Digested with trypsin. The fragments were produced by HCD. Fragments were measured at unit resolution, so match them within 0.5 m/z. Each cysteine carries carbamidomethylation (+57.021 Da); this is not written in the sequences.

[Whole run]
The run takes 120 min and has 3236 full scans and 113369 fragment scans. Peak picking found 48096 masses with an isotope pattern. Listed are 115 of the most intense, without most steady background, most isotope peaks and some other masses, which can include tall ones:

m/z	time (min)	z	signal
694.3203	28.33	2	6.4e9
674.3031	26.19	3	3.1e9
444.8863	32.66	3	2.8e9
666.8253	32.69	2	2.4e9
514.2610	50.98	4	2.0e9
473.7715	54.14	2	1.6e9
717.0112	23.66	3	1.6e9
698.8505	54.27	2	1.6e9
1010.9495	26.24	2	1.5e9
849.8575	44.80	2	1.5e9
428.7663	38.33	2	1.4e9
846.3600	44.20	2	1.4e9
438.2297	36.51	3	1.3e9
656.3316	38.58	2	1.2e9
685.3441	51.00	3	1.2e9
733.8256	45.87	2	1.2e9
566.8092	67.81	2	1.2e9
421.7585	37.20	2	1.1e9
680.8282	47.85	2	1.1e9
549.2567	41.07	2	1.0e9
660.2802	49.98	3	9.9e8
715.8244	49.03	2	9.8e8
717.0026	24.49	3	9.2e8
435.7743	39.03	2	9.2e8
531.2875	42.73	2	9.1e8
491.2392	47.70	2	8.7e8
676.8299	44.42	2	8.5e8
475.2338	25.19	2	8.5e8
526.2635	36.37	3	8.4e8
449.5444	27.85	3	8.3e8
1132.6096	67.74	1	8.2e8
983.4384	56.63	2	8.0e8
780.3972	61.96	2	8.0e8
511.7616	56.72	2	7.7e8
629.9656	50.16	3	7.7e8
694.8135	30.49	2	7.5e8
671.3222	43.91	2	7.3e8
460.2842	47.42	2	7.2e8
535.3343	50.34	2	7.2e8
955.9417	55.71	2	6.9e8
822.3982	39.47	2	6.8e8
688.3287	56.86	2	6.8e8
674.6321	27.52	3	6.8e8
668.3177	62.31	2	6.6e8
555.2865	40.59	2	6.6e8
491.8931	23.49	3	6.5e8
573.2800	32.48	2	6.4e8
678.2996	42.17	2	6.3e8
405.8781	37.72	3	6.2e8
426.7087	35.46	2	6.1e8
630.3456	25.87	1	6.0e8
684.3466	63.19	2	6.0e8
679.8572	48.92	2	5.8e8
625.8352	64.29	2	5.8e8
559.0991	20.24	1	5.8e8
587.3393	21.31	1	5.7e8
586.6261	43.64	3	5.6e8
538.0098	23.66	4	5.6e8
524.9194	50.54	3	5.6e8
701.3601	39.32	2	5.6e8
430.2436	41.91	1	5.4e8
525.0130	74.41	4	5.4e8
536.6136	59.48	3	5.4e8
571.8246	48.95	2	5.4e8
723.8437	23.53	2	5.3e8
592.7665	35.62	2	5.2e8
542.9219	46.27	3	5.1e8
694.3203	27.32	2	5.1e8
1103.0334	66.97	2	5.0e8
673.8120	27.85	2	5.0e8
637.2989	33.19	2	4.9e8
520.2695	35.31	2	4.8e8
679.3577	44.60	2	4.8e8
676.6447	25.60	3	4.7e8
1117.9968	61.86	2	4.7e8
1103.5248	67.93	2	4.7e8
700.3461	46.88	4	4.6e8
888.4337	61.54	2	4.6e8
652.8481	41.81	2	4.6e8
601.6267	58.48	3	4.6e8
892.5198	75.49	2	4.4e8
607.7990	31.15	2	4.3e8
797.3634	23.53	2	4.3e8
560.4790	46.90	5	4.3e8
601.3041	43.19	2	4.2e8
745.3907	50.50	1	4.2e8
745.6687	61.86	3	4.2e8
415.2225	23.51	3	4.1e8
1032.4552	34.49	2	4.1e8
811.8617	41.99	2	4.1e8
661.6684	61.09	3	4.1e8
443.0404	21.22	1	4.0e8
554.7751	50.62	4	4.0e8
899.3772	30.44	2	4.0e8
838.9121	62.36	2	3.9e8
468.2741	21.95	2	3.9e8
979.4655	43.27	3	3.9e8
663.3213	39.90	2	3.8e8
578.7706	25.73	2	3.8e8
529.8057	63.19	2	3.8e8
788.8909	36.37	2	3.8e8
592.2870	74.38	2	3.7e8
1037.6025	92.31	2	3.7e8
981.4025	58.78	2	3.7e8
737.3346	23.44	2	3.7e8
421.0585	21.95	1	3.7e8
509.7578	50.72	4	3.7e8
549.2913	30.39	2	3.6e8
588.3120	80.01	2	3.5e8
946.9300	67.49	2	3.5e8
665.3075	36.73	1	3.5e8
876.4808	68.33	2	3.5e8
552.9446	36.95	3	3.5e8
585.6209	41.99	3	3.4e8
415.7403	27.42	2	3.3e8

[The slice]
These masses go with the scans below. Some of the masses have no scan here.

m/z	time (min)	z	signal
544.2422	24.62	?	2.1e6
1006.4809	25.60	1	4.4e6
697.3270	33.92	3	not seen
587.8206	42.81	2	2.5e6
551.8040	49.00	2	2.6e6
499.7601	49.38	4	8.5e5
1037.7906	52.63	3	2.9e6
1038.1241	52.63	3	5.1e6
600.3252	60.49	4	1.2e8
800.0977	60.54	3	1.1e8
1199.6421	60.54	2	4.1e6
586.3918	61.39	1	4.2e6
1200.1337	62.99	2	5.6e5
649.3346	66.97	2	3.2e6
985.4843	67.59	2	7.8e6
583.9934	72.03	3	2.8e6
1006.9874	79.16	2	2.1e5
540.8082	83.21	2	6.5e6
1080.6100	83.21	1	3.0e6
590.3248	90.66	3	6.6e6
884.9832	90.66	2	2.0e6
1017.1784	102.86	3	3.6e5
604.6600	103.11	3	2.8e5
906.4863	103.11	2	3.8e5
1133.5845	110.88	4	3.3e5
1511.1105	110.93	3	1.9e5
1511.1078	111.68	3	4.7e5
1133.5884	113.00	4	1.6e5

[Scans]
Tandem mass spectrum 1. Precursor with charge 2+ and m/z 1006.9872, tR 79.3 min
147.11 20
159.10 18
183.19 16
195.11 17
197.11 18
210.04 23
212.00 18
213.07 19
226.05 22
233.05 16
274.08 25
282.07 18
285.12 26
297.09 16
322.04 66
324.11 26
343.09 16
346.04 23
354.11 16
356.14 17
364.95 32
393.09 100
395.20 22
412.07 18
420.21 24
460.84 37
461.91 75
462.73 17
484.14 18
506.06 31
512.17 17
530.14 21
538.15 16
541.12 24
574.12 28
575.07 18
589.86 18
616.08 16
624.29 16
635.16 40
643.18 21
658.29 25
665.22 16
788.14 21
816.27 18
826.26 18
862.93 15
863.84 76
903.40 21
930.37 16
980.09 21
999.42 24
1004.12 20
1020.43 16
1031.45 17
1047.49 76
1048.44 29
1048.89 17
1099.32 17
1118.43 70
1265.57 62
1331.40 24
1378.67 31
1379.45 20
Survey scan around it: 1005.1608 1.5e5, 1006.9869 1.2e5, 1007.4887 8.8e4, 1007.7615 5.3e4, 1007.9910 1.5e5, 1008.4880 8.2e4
Fragment matches: y6 658.29, y9 903.40, y11 1047.49, y12 1118.43, y13 1265.57, y14 1378.67, b2 322.04, b3 393.09, b4 506.06, b5 635.16, a3 364.95, y11 13C 1048.44
Top hit: [+43.0058]-YDALEIFAGSGTSGQQLGR (probable)

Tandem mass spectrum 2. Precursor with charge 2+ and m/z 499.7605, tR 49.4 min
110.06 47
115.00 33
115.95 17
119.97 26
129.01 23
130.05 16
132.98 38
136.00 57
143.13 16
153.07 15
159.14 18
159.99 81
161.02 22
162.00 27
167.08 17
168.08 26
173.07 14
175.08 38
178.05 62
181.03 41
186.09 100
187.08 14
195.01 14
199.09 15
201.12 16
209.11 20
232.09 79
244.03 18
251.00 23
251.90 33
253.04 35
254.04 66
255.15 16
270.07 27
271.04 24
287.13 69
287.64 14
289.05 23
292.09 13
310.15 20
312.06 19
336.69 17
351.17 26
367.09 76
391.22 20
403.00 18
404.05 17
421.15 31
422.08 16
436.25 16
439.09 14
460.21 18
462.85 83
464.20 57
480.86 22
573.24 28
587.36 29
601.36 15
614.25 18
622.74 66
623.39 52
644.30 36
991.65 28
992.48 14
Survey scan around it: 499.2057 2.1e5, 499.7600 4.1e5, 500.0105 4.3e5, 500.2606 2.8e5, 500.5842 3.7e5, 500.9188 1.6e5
Fragment matches: y1 175.08, y2 232.09, y3 289.05, b5 439.09, b7 623.39, y7-17 614.25, b3-18 253.04, b3-17 254.04, b4-17 351.17, b5-18 421.15, a2 186.09
Top hit: GRGPAPSSGGR (probable); else PRASPGGSGGR (outside chance)
Another sequence also explains some of the peaks.

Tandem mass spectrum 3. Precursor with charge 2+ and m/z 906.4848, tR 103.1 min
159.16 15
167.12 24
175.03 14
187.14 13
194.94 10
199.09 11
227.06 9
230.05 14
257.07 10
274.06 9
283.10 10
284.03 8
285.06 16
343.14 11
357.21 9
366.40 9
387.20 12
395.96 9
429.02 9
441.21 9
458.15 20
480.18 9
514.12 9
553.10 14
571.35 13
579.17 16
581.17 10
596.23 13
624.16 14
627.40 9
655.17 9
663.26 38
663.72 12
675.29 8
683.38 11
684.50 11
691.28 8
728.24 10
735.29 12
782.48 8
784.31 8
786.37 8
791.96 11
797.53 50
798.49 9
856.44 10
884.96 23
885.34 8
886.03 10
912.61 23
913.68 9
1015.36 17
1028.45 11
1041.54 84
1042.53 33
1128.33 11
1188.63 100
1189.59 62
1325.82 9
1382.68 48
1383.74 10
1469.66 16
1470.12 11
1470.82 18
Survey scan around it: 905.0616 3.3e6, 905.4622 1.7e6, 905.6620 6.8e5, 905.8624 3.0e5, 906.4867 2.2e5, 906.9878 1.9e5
Fragment matches: y1 175.03, y2 274.06, y3 387.20, y4 458.15, y5 571.35, y7 797.53, y8 912.61, y9 1041.54, y10 1188.63, y11 1325.82, y11^2 663.26, y12 1382.68, y13 1469.66, y13^2 735.29, y14^2 791.96, y15^2 856.44, b2 230.05, b3 343.14, b6 624.16, b9 1015.36, b10 1128.33, y2-17 257.07, y4-17 441.21, a6 596.23, y7 13C 798.49, y8 13C 913.68, y9 13C 1042.53, y10 13C 1189.59, y12 13C 1383.74
Top hit: [+43.0058]-GELSGHFEDLLLAIVR (favoured)

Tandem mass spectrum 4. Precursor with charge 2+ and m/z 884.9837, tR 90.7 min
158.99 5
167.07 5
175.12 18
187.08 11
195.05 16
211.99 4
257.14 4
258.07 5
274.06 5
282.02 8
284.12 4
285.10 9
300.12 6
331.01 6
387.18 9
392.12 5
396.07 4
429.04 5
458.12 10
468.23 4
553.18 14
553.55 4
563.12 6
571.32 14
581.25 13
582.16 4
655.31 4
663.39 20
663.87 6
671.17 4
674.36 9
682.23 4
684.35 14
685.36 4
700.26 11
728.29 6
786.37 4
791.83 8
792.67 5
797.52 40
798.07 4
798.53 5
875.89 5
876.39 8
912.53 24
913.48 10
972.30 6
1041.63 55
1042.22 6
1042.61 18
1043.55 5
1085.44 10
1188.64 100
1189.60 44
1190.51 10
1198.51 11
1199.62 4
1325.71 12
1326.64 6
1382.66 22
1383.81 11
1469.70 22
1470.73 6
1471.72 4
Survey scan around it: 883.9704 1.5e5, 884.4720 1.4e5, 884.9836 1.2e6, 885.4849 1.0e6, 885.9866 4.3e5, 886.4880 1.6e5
Fragment matches: y1 175.12, y2 274.06, y4 458.12, y5 571.32, y6 684.35, y7 797.52, y8 912.53, y9 1041.63, y10 1188.64, y11 1325.71, y11^2 663.39, y13 1469.70, y14^2 791.83, b2 187.08, b3 300.12, b6 581.25, b7 728.29, b9 972.30, b10 1085.44, b11 1198.51, y2-17 257.14, b3-18 282.02, b6-18 563.12, a2 158.99, a6 553.18, a7 700.26, b4 or y3 387.18, b13 or y12 1382.66, prec-18^2 875.89, b6 13C 582.16, y6 13C 685.36, y8 13C 913.48, y10 13C 1189.60, b11 13C 1199.62, y11 13C 1326.64, y13 13C 1470.73
Top hit: GELSGHFEDLLLAIVR (secure)

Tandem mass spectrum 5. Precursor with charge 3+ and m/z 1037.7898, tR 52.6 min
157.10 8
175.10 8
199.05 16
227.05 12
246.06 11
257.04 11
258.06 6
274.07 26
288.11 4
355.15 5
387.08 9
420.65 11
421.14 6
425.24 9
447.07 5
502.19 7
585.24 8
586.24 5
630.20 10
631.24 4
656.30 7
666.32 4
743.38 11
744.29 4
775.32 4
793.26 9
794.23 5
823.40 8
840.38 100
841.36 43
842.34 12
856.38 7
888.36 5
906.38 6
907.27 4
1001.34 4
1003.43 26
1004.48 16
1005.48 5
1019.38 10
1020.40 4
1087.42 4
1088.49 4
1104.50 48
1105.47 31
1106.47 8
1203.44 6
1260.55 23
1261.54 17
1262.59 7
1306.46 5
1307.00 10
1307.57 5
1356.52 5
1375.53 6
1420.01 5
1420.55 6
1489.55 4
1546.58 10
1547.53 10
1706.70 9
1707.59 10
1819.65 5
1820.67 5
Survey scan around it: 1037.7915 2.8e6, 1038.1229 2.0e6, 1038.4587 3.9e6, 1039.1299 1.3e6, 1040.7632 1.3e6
Fragment matches: y1 175.10, y2 288.11, y3 425.24, y4 585.24, y5 656.30, y6 743.38, y7 840.38, y7^2 420.65, y8 1003.43, y8^2 502.19, y9 1104.50, y10 1203.44, y11 1260.55, y12 1375.53, y13 1489.55, y14 1546.58, y15 1706.70, y16 1819.65, y23^2 1307.00, b2 274.07, b9 1001.34, y1-18 157.10, y7-17 823.40, y9-17 1087.42, b2-17 257.04, b13-18 1547.53, a2 246.06, y6 13C 744.29, y7 13C 841.36, y9 13C 1105.47, y11 13C 1261.54, y15 13C 1707.59, y16 13C 1820.67
Top hit: ICPEPTSSEQYLCGNDGVTYPSACHLR (secure)

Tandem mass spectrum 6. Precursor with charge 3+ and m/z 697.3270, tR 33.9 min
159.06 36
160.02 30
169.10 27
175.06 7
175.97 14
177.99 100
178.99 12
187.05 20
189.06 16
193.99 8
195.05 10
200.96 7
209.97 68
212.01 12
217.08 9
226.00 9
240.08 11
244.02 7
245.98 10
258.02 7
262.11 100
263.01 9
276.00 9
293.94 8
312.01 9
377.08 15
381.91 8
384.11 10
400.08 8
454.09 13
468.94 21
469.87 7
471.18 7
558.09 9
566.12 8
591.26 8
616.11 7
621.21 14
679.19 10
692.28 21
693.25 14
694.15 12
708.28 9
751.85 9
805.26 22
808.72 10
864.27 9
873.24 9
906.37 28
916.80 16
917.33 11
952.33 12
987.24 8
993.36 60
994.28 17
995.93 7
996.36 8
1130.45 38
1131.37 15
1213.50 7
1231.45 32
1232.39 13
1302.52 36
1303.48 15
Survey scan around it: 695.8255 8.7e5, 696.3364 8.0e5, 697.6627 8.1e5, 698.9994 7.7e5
Fragment matches: y1 175.06, y2 262.11, y3 377.08, y3^2 189.06, y5 621.21, y6 692.28, y7 805.26, y8 906.37, y9 993.36, y10 1130.45, y10^2 566.12, y11 1231.45, y11^2 616.11, y12 1302.52, y13^2 708.28, y14^2 751.85, y15^2 808.72, y16^2 873.24, y17^2 916.80, y18^2 952.33, y19^2 996.36, b2 187.05, b3 258.02, y2-18 244.02, y11-18 1213.50, b2-18 169.10, b3-18 240.08, a2 159.06, y9 13C 994.28, y10 13C 1131.37, y11 13C 1232.39, y12 13C 1303.48
Top hit: VSASENSLATHSTLAEDDSR (secure)

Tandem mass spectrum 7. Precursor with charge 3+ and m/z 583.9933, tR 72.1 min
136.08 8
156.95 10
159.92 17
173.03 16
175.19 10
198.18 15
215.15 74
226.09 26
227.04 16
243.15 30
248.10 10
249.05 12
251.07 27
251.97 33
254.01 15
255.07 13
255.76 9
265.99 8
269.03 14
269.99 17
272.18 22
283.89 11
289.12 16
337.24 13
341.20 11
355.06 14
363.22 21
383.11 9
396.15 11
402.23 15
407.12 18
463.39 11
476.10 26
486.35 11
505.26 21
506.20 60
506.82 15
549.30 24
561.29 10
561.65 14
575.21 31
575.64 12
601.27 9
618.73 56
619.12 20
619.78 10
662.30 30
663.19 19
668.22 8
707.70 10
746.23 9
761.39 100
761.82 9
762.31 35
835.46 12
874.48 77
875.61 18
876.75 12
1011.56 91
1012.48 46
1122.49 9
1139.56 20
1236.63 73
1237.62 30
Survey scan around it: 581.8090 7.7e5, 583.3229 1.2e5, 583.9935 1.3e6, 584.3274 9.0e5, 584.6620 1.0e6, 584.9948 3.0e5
Fragment matches: y1 175.19, y3 289.12, y4 402.23, y5 549.30, y6 662.30, y7 761.39, y8 874.48, y9 1011.56, y9^2 506.20, y10 1139.56, y11 1236.63, y11^2 618.73, y12^2 668.22, b2 243.15, b11^2 601.27, b9-18^2 486.35, a2 215.15, y8 13C 875.61, y9 13C 1012.48, y11 13C 1237.62
Top hit: IEDGVPQHLVLFLGGR (secure)

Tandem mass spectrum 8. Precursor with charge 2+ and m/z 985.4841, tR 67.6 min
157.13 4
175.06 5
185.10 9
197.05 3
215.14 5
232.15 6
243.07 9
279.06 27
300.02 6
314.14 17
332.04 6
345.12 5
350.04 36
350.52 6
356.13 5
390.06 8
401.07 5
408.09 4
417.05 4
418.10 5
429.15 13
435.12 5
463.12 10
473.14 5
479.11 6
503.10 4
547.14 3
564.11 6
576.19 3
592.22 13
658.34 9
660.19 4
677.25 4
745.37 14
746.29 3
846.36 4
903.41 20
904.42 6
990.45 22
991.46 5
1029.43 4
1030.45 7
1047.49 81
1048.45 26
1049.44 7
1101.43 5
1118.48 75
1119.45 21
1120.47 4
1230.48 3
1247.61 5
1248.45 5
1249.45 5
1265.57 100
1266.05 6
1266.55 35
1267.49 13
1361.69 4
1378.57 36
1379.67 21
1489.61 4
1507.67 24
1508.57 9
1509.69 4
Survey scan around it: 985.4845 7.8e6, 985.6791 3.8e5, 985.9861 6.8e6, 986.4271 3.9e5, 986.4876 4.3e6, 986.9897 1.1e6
Compared with scan 1, this peptide measures about 43.01 Da lighter. The peaks in common include scan 1's y6, y9, y11, y12, y13 and y14. Shifted by that mass: that scan's b2 to 279.06, b3 to 350.04, b4 to 463.12, b5 to 592.22.
Fragment matches: y1 175.06, y2 232.15, y3 345.12, y4 473.14, y6 658.34, y7 745.37, y8 846.36, y9 903.41, y10 990.45, y11 1047.49, y12 1118.48, y13 1265.57, y14 1378.57, y15 1507.67, b2 279.06, b3 350.04, b4 463.12, b5 592.22, y1-18 157.13, y2-17 215.14, y11-18 1029.43, y11-17 1030.45, y12-17 1101.43, y13-18 1247.61, y13-17 1248.45, y14-17 1361.69, y15-18 1489.61, b3-18 332.04, a4 435.12, a6 677.25, y7 13C 746.29, y9 13C 904.42, y10 13C 991.46, y11 13C 1048.45, y12 13C 1119.45, y13-17 13C 1249.45, y14 13C 1379.67, y15 13C 1508.57
Top hit: YDALEIFAGSGTSGQQLGR (secure)

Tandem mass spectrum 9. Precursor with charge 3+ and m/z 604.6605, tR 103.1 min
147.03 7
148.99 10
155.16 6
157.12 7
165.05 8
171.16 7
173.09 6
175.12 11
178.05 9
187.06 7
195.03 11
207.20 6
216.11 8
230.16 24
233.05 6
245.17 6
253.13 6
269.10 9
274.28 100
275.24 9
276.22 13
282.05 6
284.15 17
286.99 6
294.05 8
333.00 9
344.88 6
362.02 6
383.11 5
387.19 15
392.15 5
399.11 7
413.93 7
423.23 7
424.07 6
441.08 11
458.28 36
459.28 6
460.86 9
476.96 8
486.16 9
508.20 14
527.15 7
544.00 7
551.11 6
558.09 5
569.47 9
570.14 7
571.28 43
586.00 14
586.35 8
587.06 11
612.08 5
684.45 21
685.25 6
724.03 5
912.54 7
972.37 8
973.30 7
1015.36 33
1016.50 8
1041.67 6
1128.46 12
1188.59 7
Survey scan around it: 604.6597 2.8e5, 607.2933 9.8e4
Compared with scan 4, this peptide measures about 43.01 Da heavier. Recurring here: scan 4's y1, y2, y4, y5, y6, y8, y9 and y10. Moved by the same mass: that scan's b9 to 1015.36, b10 to 1128.46.
Fragment matches: y1 175.12, y2 274.28, y3 387.19, y4 458.28, y5 571.28, y6 684.45, y8 912.54, y9 1041.67, y10 1188.59, b9 1015.36, b9^2 508.20, b10 1128.46, y1-18 157.12, y10-18^2 586.00, y4 13C 459.28, b9 13C 1016.50
Top hit: [+43.0058]-GELSGHFEDLLLAIVR (favoured)

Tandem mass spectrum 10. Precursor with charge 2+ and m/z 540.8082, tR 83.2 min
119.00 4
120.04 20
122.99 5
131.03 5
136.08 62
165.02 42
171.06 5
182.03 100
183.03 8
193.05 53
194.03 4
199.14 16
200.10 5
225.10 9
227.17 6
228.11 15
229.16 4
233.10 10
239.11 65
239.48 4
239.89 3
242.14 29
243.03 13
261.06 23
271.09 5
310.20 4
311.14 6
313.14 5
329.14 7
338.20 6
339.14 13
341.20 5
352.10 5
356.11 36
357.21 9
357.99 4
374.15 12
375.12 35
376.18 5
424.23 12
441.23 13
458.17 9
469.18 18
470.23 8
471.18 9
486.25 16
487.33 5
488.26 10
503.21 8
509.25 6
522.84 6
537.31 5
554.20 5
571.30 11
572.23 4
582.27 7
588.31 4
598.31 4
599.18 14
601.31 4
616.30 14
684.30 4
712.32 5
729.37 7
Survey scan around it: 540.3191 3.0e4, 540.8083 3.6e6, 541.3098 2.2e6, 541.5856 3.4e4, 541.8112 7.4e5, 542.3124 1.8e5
Fragment matches: y1 182.03, y2 239.11, y3 352.10, b2 242.14, b3 356.11, b4 469.18, b5 616.30, b6 729.37, y1-17 165.02, b2-17 225.10, b3-18 338.20, b3-17 339.14, b5-18 598.31, b6-17 712.32, a4 441.23, a5 588.31, immonium F 120.04, immonium Y 136.08, b3 13C 357.21
Top hit: LQNLFLIGY (secure)

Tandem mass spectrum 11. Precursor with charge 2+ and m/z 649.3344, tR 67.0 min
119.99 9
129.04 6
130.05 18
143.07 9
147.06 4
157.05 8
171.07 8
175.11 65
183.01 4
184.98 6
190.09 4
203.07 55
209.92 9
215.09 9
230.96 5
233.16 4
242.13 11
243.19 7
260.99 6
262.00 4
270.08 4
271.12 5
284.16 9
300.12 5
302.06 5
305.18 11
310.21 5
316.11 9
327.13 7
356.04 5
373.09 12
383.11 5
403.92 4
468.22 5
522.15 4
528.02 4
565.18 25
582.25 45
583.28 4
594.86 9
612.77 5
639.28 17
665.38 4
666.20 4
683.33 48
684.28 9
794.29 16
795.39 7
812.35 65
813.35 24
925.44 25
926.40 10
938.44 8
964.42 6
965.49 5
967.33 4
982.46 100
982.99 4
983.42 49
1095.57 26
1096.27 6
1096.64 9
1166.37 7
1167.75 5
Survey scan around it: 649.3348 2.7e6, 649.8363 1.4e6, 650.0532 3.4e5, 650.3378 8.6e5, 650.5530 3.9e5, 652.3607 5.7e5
Fragment matches: y1 175.11, y4 582.25, y5 683.33, y6 812.35, y7 925.44, y8 982.46, y9 1095.57, b2 203.07, b3 316.11, b4 373.09, y1-18 157.05, y2-17 305.18, y4-17 565.18, y5-18 665.38, y6-18 794.29, y8-18 964.42, b2-18 184.98, immonium F 119.99, y4 13C 583.28, y5 13C 684.28, y7 13C 926.40
Top hit: MALGLETPYFR (secure)

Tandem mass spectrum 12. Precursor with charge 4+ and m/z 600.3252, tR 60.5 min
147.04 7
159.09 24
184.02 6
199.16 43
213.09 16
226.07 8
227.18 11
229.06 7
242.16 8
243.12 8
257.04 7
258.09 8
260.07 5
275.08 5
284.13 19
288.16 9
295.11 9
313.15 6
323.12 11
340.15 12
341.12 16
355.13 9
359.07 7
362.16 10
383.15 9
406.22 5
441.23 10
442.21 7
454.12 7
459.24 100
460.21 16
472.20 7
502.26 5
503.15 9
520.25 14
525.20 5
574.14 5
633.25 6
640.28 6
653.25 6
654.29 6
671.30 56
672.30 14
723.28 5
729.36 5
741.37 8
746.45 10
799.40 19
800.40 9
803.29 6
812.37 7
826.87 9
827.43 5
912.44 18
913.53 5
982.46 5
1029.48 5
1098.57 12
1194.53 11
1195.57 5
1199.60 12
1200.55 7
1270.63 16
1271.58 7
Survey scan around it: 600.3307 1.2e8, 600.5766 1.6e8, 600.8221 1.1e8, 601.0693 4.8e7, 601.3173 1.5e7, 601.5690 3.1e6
Fragment matches: y1 147.04, y2 275.08, y3 362.16, y4 459.24, y5 574.14, y6 671.30, y7 799.40, y8 912.44, y9 1098.57, y11 1270.63, y15^2 826.87, b2 227.18, b3 341.12, b6 746.45, y2-18 257.04, y2-17 258.09, y4-18 441.23, y6-18 653.25, b3-18 323.12, b6-17 729.36, a2 199.16, a3 313.15, y10 or b11 1199.60, immonium W 159.09, y4 13C 460.21, y6 13C 672.30, y8 13C 913.53, y11 13C 1271.58
Top hit: LLNNKYPDAVATWLKPDPSQK (secure)

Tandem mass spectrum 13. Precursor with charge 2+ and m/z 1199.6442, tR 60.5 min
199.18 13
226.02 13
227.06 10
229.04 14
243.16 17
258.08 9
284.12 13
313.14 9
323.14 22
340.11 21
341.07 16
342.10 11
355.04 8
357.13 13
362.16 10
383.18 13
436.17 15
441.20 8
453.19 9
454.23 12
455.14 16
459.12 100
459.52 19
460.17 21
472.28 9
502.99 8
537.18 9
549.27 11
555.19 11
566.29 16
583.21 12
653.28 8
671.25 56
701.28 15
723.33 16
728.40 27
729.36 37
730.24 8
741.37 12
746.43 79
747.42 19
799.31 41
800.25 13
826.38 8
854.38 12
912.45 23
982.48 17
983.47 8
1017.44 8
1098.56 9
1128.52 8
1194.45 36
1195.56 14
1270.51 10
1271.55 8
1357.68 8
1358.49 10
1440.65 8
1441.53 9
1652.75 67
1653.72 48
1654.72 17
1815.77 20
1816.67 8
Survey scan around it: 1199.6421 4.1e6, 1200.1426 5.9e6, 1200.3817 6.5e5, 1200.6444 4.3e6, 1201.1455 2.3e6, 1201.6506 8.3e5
The same neutral mass as scan 12, in a different charge state and at about the same time. The peaks in common include scan 12's b6, y3, y4, y6, y7, y8, y9 and y11.
Fragment matches: y3 362.16, y4 459.12, y6 671.25, y7 799.31, y8 912.45, y9 1098.56, y11 1270.51, y13 1440.65, y15 1652.75, y16 1815.77, b2 227.06, b3 341.07, b4 455.14, b5 583.21, b6 746.43, b10 1128.52, y2-17 258.08, y4-18 441.20, y6-18 653.28, b3-18 323.14, b5-17 566.29, b6-18 728.40, b6-17 729.36, b7-17 826.38, a2 199.18, a3 313.14, a5 555.19, b6-17 13C 730.24, b6 13C 747.42, y7 13C 800.25, y11 13C 1271.55, y15 13C 1653.72, y16 13C 1816.67
Top hit: LLNNKYPDAVATWLKPDPSQK (secure)

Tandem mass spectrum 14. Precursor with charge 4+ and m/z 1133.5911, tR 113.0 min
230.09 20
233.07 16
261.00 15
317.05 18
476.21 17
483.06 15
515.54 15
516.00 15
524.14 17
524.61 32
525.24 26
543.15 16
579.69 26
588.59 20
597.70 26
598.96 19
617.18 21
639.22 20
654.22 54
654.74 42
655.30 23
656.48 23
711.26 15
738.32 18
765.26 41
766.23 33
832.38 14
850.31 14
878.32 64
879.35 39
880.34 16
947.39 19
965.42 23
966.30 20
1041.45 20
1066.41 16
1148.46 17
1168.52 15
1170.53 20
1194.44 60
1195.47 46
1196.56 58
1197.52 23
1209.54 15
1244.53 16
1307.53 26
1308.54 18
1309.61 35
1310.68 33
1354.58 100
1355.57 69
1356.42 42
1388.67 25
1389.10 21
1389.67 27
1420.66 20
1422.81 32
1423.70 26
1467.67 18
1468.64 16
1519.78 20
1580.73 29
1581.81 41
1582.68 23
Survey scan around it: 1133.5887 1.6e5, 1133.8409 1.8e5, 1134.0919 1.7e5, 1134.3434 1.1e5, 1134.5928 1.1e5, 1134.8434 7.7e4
Fragment matches: no assignments
Top hit: none found

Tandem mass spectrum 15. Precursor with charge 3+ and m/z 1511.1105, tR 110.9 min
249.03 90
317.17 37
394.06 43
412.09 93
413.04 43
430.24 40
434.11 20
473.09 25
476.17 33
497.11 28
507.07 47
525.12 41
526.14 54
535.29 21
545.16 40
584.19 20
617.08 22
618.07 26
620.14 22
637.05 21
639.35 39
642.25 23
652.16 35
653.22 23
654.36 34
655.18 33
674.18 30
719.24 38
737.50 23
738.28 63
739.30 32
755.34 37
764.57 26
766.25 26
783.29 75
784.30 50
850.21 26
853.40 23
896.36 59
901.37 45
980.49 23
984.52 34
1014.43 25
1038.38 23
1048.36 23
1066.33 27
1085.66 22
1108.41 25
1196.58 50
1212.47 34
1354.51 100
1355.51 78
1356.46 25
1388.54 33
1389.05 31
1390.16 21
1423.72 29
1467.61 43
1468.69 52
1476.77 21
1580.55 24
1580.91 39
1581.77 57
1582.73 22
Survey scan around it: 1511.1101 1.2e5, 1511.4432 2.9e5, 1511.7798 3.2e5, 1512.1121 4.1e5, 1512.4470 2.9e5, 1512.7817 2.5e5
Fragment matches: y5 642.25, y6 755.34, y8 984.52, y13 1423.72, y26^2 1468.69, b7 738.28, b8 853.40, b13 1467.61, b7 13C 739.30
Top hit: LLPETPSDPFAIWQITDRDYRPQVGVIAD[-18.0106]PSSKTLSFFNK (outside chance); else LLPETPSDPFAIWQITD[-18.0106]RDYRPQVGVIADPSSKTLSFFNK (outside chance); else LLPETPSDPFAIWQITDRD[-18.0106]YRPQVGVIADPSSKTLSFFNK (outside chance)
The doubt is over which residue is modified.

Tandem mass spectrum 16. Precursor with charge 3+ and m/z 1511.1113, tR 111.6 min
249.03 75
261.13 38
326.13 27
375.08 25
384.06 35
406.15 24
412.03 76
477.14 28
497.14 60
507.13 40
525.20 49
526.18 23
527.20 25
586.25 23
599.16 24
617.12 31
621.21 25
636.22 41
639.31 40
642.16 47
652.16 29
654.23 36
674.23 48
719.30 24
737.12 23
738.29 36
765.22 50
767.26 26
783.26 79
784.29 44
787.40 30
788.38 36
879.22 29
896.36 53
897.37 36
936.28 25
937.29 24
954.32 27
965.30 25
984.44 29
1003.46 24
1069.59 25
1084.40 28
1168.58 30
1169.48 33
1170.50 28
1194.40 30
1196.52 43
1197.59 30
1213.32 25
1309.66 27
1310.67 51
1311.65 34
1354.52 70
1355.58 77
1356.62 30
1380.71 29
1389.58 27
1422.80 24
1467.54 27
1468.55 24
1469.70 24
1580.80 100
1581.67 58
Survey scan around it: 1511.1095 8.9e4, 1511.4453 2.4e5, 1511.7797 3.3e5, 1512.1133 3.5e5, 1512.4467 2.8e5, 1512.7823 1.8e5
Fragment matches: y2 261.13, y5 642.16, y8 984.44, y28^3 1084.40, b6^2 326.13, b7 738.29, b11 1168.58, b13 1467.54, b13 13C 1468.55
Top hit: LLPETPSDPFAIWQITD[-18.0106]RDYRPQVGVIADPSSKTLSFFNK (outside chance); else LLPETPSDPFAIWQITDRD[-18.0106]YRPQVGVIADPSSKTLSFFNK (outside chance); else LLPETPSDPFAIWQITDRDYRPQVGVIAD[-18.0106]PSSKTLSFFNK (outside chance)
The doubt is over which residue is modified.

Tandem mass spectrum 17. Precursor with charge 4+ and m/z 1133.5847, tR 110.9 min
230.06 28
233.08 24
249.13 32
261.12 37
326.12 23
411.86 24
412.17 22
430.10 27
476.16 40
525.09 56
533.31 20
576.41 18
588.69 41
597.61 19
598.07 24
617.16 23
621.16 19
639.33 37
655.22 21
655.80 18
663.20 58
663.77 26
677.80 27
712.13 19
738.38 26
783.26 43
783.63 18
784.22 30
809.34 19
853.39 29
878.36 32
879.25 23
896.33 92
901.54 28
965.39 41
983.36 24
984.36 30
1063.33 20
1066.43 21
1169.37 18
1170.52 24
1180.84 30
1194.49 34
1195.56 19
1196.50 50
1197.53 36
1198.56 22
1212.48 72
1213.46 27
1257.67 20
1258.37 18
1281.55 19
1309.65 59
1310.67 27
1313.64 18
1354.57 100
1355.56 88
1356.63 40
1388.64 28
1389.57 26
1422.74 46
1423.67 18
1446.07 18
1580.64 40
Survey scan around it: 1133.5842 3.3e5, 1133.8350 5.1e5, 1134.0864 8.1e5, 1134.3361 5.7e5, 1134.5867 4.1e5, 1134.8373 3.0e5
Fragment matches: no assignments
Top hit: unidentified

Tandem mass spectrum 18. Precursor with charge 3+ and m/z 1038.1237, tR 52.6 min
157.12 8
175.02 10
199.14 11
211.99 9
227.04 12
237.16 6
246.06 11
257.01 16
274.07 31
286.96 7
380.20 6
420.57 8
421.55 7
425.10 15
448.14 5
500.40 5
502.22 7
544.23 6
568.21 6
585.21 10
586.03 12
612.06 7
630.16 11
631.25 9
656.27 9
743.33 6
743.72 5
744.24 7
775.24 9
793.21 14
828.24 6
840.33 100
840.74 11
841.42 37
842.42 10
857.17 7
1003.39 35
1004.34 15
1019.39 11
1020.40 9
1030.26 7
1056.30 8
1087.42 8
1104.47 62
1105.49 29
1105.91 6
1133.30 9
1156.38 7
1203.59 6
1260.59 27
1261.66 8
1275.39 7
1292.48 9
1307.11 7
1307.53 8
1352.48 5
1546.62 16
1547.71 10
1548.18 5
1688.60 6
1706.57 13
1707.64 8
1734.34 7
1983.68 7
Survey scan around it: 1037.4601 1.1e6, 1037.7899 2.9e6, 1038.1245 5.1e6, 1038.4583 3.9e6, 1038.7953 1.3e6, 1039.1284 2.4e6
Fragment matches: y1 175.02, y3 425.10, y4 585.21, y5 656.27, y6 743.33, y7 840.33, y7^2 420.57, y8 1003.39, y8^2 502.22, y9 1104.47, y10 1203.59, y11 1260.59, y14 1546.62, y15 1706.57, b2 274.07, b11 1292.48, y1-18 157.12, y4-17 568.21, y9-17 1087.42, y15-18 1688.60, b2-17 257.01, b11-17 1275.39, a2 246.06, y9 13C 1105.49, y11 13C 1261.66, y14 13C 1547.71, y15 13C 1707.64
Top hit: ICPEPTSSEQYLCGNDGVTYPSACHLR at M+1 (favoured); else ICPEPTSSEQYLCGN[+0.9840]DGVTYPSACHLR (outside chance); else ICPEPTSSEQ[+0.9840]YLCGNDGVTYPSACHLR (outside chance)

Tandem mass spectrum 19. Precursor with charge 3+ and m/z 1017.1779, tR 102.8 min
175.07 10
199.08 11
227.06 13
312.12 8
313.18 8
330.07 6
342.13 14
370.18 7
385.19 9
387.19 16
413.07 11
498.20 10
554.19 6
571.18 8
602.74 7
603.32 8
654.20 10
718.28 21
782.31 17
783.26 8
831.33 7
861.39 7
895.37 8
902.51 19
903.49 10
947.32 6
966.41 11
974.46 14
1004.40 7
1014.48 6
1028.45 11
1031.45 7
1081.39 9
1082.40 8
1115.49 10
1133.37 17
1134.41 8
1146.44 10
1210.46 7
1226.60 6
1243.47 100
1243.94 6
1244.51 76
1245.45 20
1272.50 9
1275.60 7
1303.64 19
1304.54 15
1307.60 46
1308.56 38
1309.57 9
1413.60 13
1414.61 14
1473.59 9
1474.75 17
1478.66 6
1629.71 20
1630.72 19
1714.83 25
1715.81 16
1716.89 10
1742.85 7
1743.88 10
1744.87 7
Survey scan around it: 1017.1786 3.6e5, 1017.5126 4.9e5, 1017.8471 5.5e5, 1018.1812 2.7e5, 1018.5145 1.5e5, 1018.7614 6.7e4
Fragment matches: y1 175.07, y3 387.19, y6 782.31, y7 895.37, y8 966.41, y9 1081.39, y10 1210.46, y11 1307.60, y11^2 654.20, y26^3 974.46, b3 330.07, b8 1004.40, b9 1133.37, b11 1303.64, b13 1473.59, b15 1629.71, b16 1742.85, y3-17 370.18, y19-18^2 1014.48, b2-18 199.08, b3-18 312.12, b5-18 554.19, b7-17 831.33, b9-18 1115.49, a11 1275.60, y6 13C 783.26, b9 13C 1134.41, b11 13C 1304.54, y11 13C 1308.56, b15 13C 1630.72
Top hit: ESLLEEFREVALGVGIPEDAIFTM[+15.9949]PDR (secure)

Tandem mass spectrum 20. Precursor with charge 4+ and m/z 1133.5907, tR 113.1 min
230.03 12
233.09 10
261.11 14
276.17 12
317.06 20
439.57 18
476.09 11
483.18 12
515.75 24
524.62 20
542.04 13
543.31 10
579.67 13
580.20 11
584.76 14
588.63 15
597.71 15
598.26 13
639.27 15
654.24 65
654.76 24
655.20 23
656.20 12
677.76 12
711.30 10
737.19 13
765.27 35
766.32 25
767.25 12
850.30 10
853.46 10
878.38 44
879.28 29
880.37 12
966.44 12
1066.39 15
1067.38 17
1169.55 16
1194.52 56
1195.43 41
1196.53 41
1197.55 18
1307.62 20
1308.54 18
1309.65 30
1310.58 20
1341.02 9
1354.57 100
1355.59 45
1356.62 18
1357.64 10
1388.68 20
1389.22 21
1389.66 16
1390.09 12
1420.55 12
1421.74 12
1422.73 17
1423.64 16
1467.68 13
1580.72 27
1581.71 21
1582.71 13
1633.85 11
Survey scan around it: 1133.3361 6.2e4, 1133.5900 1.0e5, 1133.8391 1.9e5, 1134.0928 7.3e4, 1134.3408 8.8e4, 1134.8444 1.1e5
Fragment matches: no assignments
Top hit: no peptide assigned

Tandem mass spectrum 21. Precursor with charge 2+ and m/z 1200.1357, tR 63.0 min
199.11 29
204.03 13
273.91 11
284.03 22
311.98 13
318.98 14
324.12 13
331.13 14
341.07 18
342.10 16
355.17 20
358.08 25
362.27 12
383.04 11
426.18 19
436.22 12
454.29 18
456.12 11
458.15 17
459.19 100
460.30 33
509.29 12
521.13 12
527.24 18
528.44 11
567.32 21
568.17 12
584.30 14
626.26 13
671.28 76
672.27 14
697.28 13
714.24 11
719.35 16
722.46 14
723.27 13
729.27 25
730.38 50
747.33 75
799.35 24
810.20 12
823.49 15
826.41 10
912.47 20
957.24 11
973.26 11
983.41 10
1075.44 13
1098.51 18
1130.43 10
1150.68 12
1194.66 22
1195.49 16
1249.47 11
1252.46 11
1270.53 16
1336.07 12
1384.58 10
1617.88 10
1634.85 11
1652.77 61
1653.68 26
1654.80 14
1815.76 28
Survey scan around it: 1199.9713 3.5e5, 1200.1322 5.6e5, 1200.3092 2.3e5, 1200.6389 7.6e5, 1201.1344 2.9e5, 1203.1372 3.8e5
Against scan 13, this peptide measures about 0.98 Da heavier. Recurring here: scan 13's y4, y6, y7, y8, y9, y11, y15 and y16.
Fragment matches: y3 362.27, y4 459.19, y6 671.28, y7 799.35, y8 912.47, y9 1098.51, y11 1270.53, y15 1652.77, y16 1815.76, b3 342.10, b4 456.12, b5 584.30, b6 747.33, b3-18 324.12, b5-17 567.32, b6-18 729.27, b6-17 730.38, b7-18 826.41, a2 199.11, a6 719.35, y4 13C 460.30, y6 13C 672.27, y15 13C 1653.68
Top hit: LLN[+0.9840]NKYPDAVATWLKPDPSQK (favoured); else LLNN[+0.9840]KYPDAVATWLKPDPSQK (outside chance)
The doubt is over which residue is modified.

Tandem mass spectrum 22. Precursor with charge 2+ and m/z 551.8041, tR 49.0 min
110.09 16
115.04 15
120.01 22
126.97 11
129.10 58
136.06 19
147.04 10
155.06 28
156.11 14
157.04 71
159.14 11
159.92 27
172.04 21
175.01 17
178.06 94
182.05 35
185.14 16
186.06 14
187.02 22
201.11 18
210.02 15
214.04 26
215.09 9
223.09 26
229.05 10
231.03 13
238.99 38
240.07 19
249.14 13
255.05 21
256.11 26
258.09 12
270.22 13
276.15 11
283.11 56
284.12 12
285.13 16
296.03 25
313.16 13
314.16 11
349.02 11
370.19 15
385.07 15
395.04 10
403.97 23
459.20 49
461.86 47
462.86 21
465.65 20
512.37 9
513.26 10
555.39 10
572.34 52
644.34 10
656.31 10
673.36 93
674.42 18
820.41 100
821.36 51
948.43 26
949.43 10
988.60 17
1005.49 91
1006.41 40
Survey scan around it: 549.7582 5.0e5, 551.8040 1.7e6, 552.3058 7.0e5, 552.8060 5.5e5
Fragment matches: y1 175.01, y4 459.20, y5 572.34, y6 673.36, y7 820.41, y8 948.43, y9 1005.49, b2 155.06, b3 283.11, b6 644.34, y1-18 157.04, y2-18 270.22, y6-17 656.31, b5-18 513.26, a2 126.97, a3 255.05, immonium F 120.01, y6 13C 674.42, y7 13C 821.36, y8 13C 949.43, y9 13C 1006.41
Top hit: PGQFTLGNIR (secure)

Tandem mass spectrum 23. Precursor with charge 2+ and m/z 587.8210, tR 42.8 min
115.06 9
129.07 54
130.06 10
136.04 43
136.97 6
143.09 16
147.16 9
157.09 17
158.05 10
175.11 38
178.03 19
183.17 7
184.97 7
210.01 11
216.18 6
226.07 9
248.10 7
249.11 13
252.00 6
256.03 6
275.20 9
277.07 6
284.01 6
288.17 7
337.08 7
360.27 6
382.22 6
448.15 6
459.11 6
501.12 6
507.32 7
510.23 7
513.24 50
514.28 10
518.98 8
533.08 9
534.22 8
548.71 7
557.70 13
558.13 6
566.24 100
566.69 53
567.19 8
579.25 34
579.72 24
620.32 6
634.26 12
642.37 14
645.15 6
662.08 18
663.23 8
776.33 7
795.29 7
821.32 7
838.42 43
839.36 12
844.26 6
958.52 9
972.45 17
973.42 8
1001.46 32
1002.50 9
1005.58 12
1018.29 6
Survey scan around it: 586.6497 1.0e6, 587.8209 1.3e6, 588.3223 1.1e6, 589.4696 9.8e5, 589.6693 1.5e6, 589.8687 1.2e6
Fragment matches: y1 175.11, y2 288.17, y4 513.24, y5 642.37, b1 157.09, y7-17 838.42, a1 129.07, prec-18^2 579.25, immonium Y 136.04, y4 13C 514.28, y7-17 13C 839.36
Top hit: [+43.0058]-LYGREPQLR (probable)

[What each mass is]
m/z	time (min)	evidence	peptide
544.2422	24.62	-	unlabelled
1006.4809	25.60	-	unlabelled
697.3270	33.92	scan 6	VSASENSLATHSTLAEDDSR
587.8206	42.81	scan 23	[+43.0058]-LYGREPQLR
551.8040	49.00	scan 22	PGQFTLGNIR
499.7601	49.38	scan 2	GRGPAPSSGGR
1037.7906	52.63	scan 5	ICPEPTSSEQYLCGNDGVTYPSACHLR
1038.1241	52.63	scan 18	ICPEPTSSEQYLCGNDGVTYPSACHLR at M+1 (modification uncertain)
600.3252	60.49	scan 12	LLNNKYPDAVATWLKPDPSQK
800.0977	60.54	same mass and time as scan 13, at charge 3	LLNNKYPDAVATWLKPDPSQK
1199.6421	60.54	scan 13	LLNNKYPDAVATWLKPDPSQK
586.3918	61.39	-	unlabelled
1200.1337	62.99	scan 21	LLN[+0.9840]NKYPDAVATWLKPDPSQK (site uncertain)
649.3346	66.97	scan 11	MALGLETPYFR
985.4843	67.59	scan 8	YDALEIFAGSGTSGQQLGR
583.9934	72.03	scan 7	IEDGVPQHLVLFLGGR
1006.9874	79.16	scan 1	[+43.0058]-YDALEIFAGSGTSGQQLGR
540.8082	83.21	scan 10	LQNLFLIGY
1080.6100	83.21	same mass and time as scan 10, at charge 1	LQNLFLIGY
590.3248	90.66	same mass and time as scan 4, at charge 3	GELSGHFEDLLLAIVR
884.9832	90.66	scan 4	GELSGHFEDLLLAIVR
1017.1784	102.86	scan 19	ESLLEEFREVALGVGIPEDAIFTM[+15.9949]PDR
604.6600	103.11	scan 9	[+43.0058]-GELSGHFEDLLLAIVR (uncertain)
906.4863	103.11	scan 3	[+43.0058]-GELSGHFEDLLLAIVR (uncertain)
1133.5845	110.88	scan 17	unlabelled
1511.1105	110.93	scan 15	LLPETPSDPFAIWQITDRDYRPQVGVIAD[-18.0106]PSSKTLSFFNK (only a guess)
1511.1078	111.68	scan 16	LLPETPSDPFAIWQITD[-18.0106]RDYRPQVGVIADPSSKTLSFFNK (only a guess)
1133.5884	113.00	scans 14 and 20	unlabelled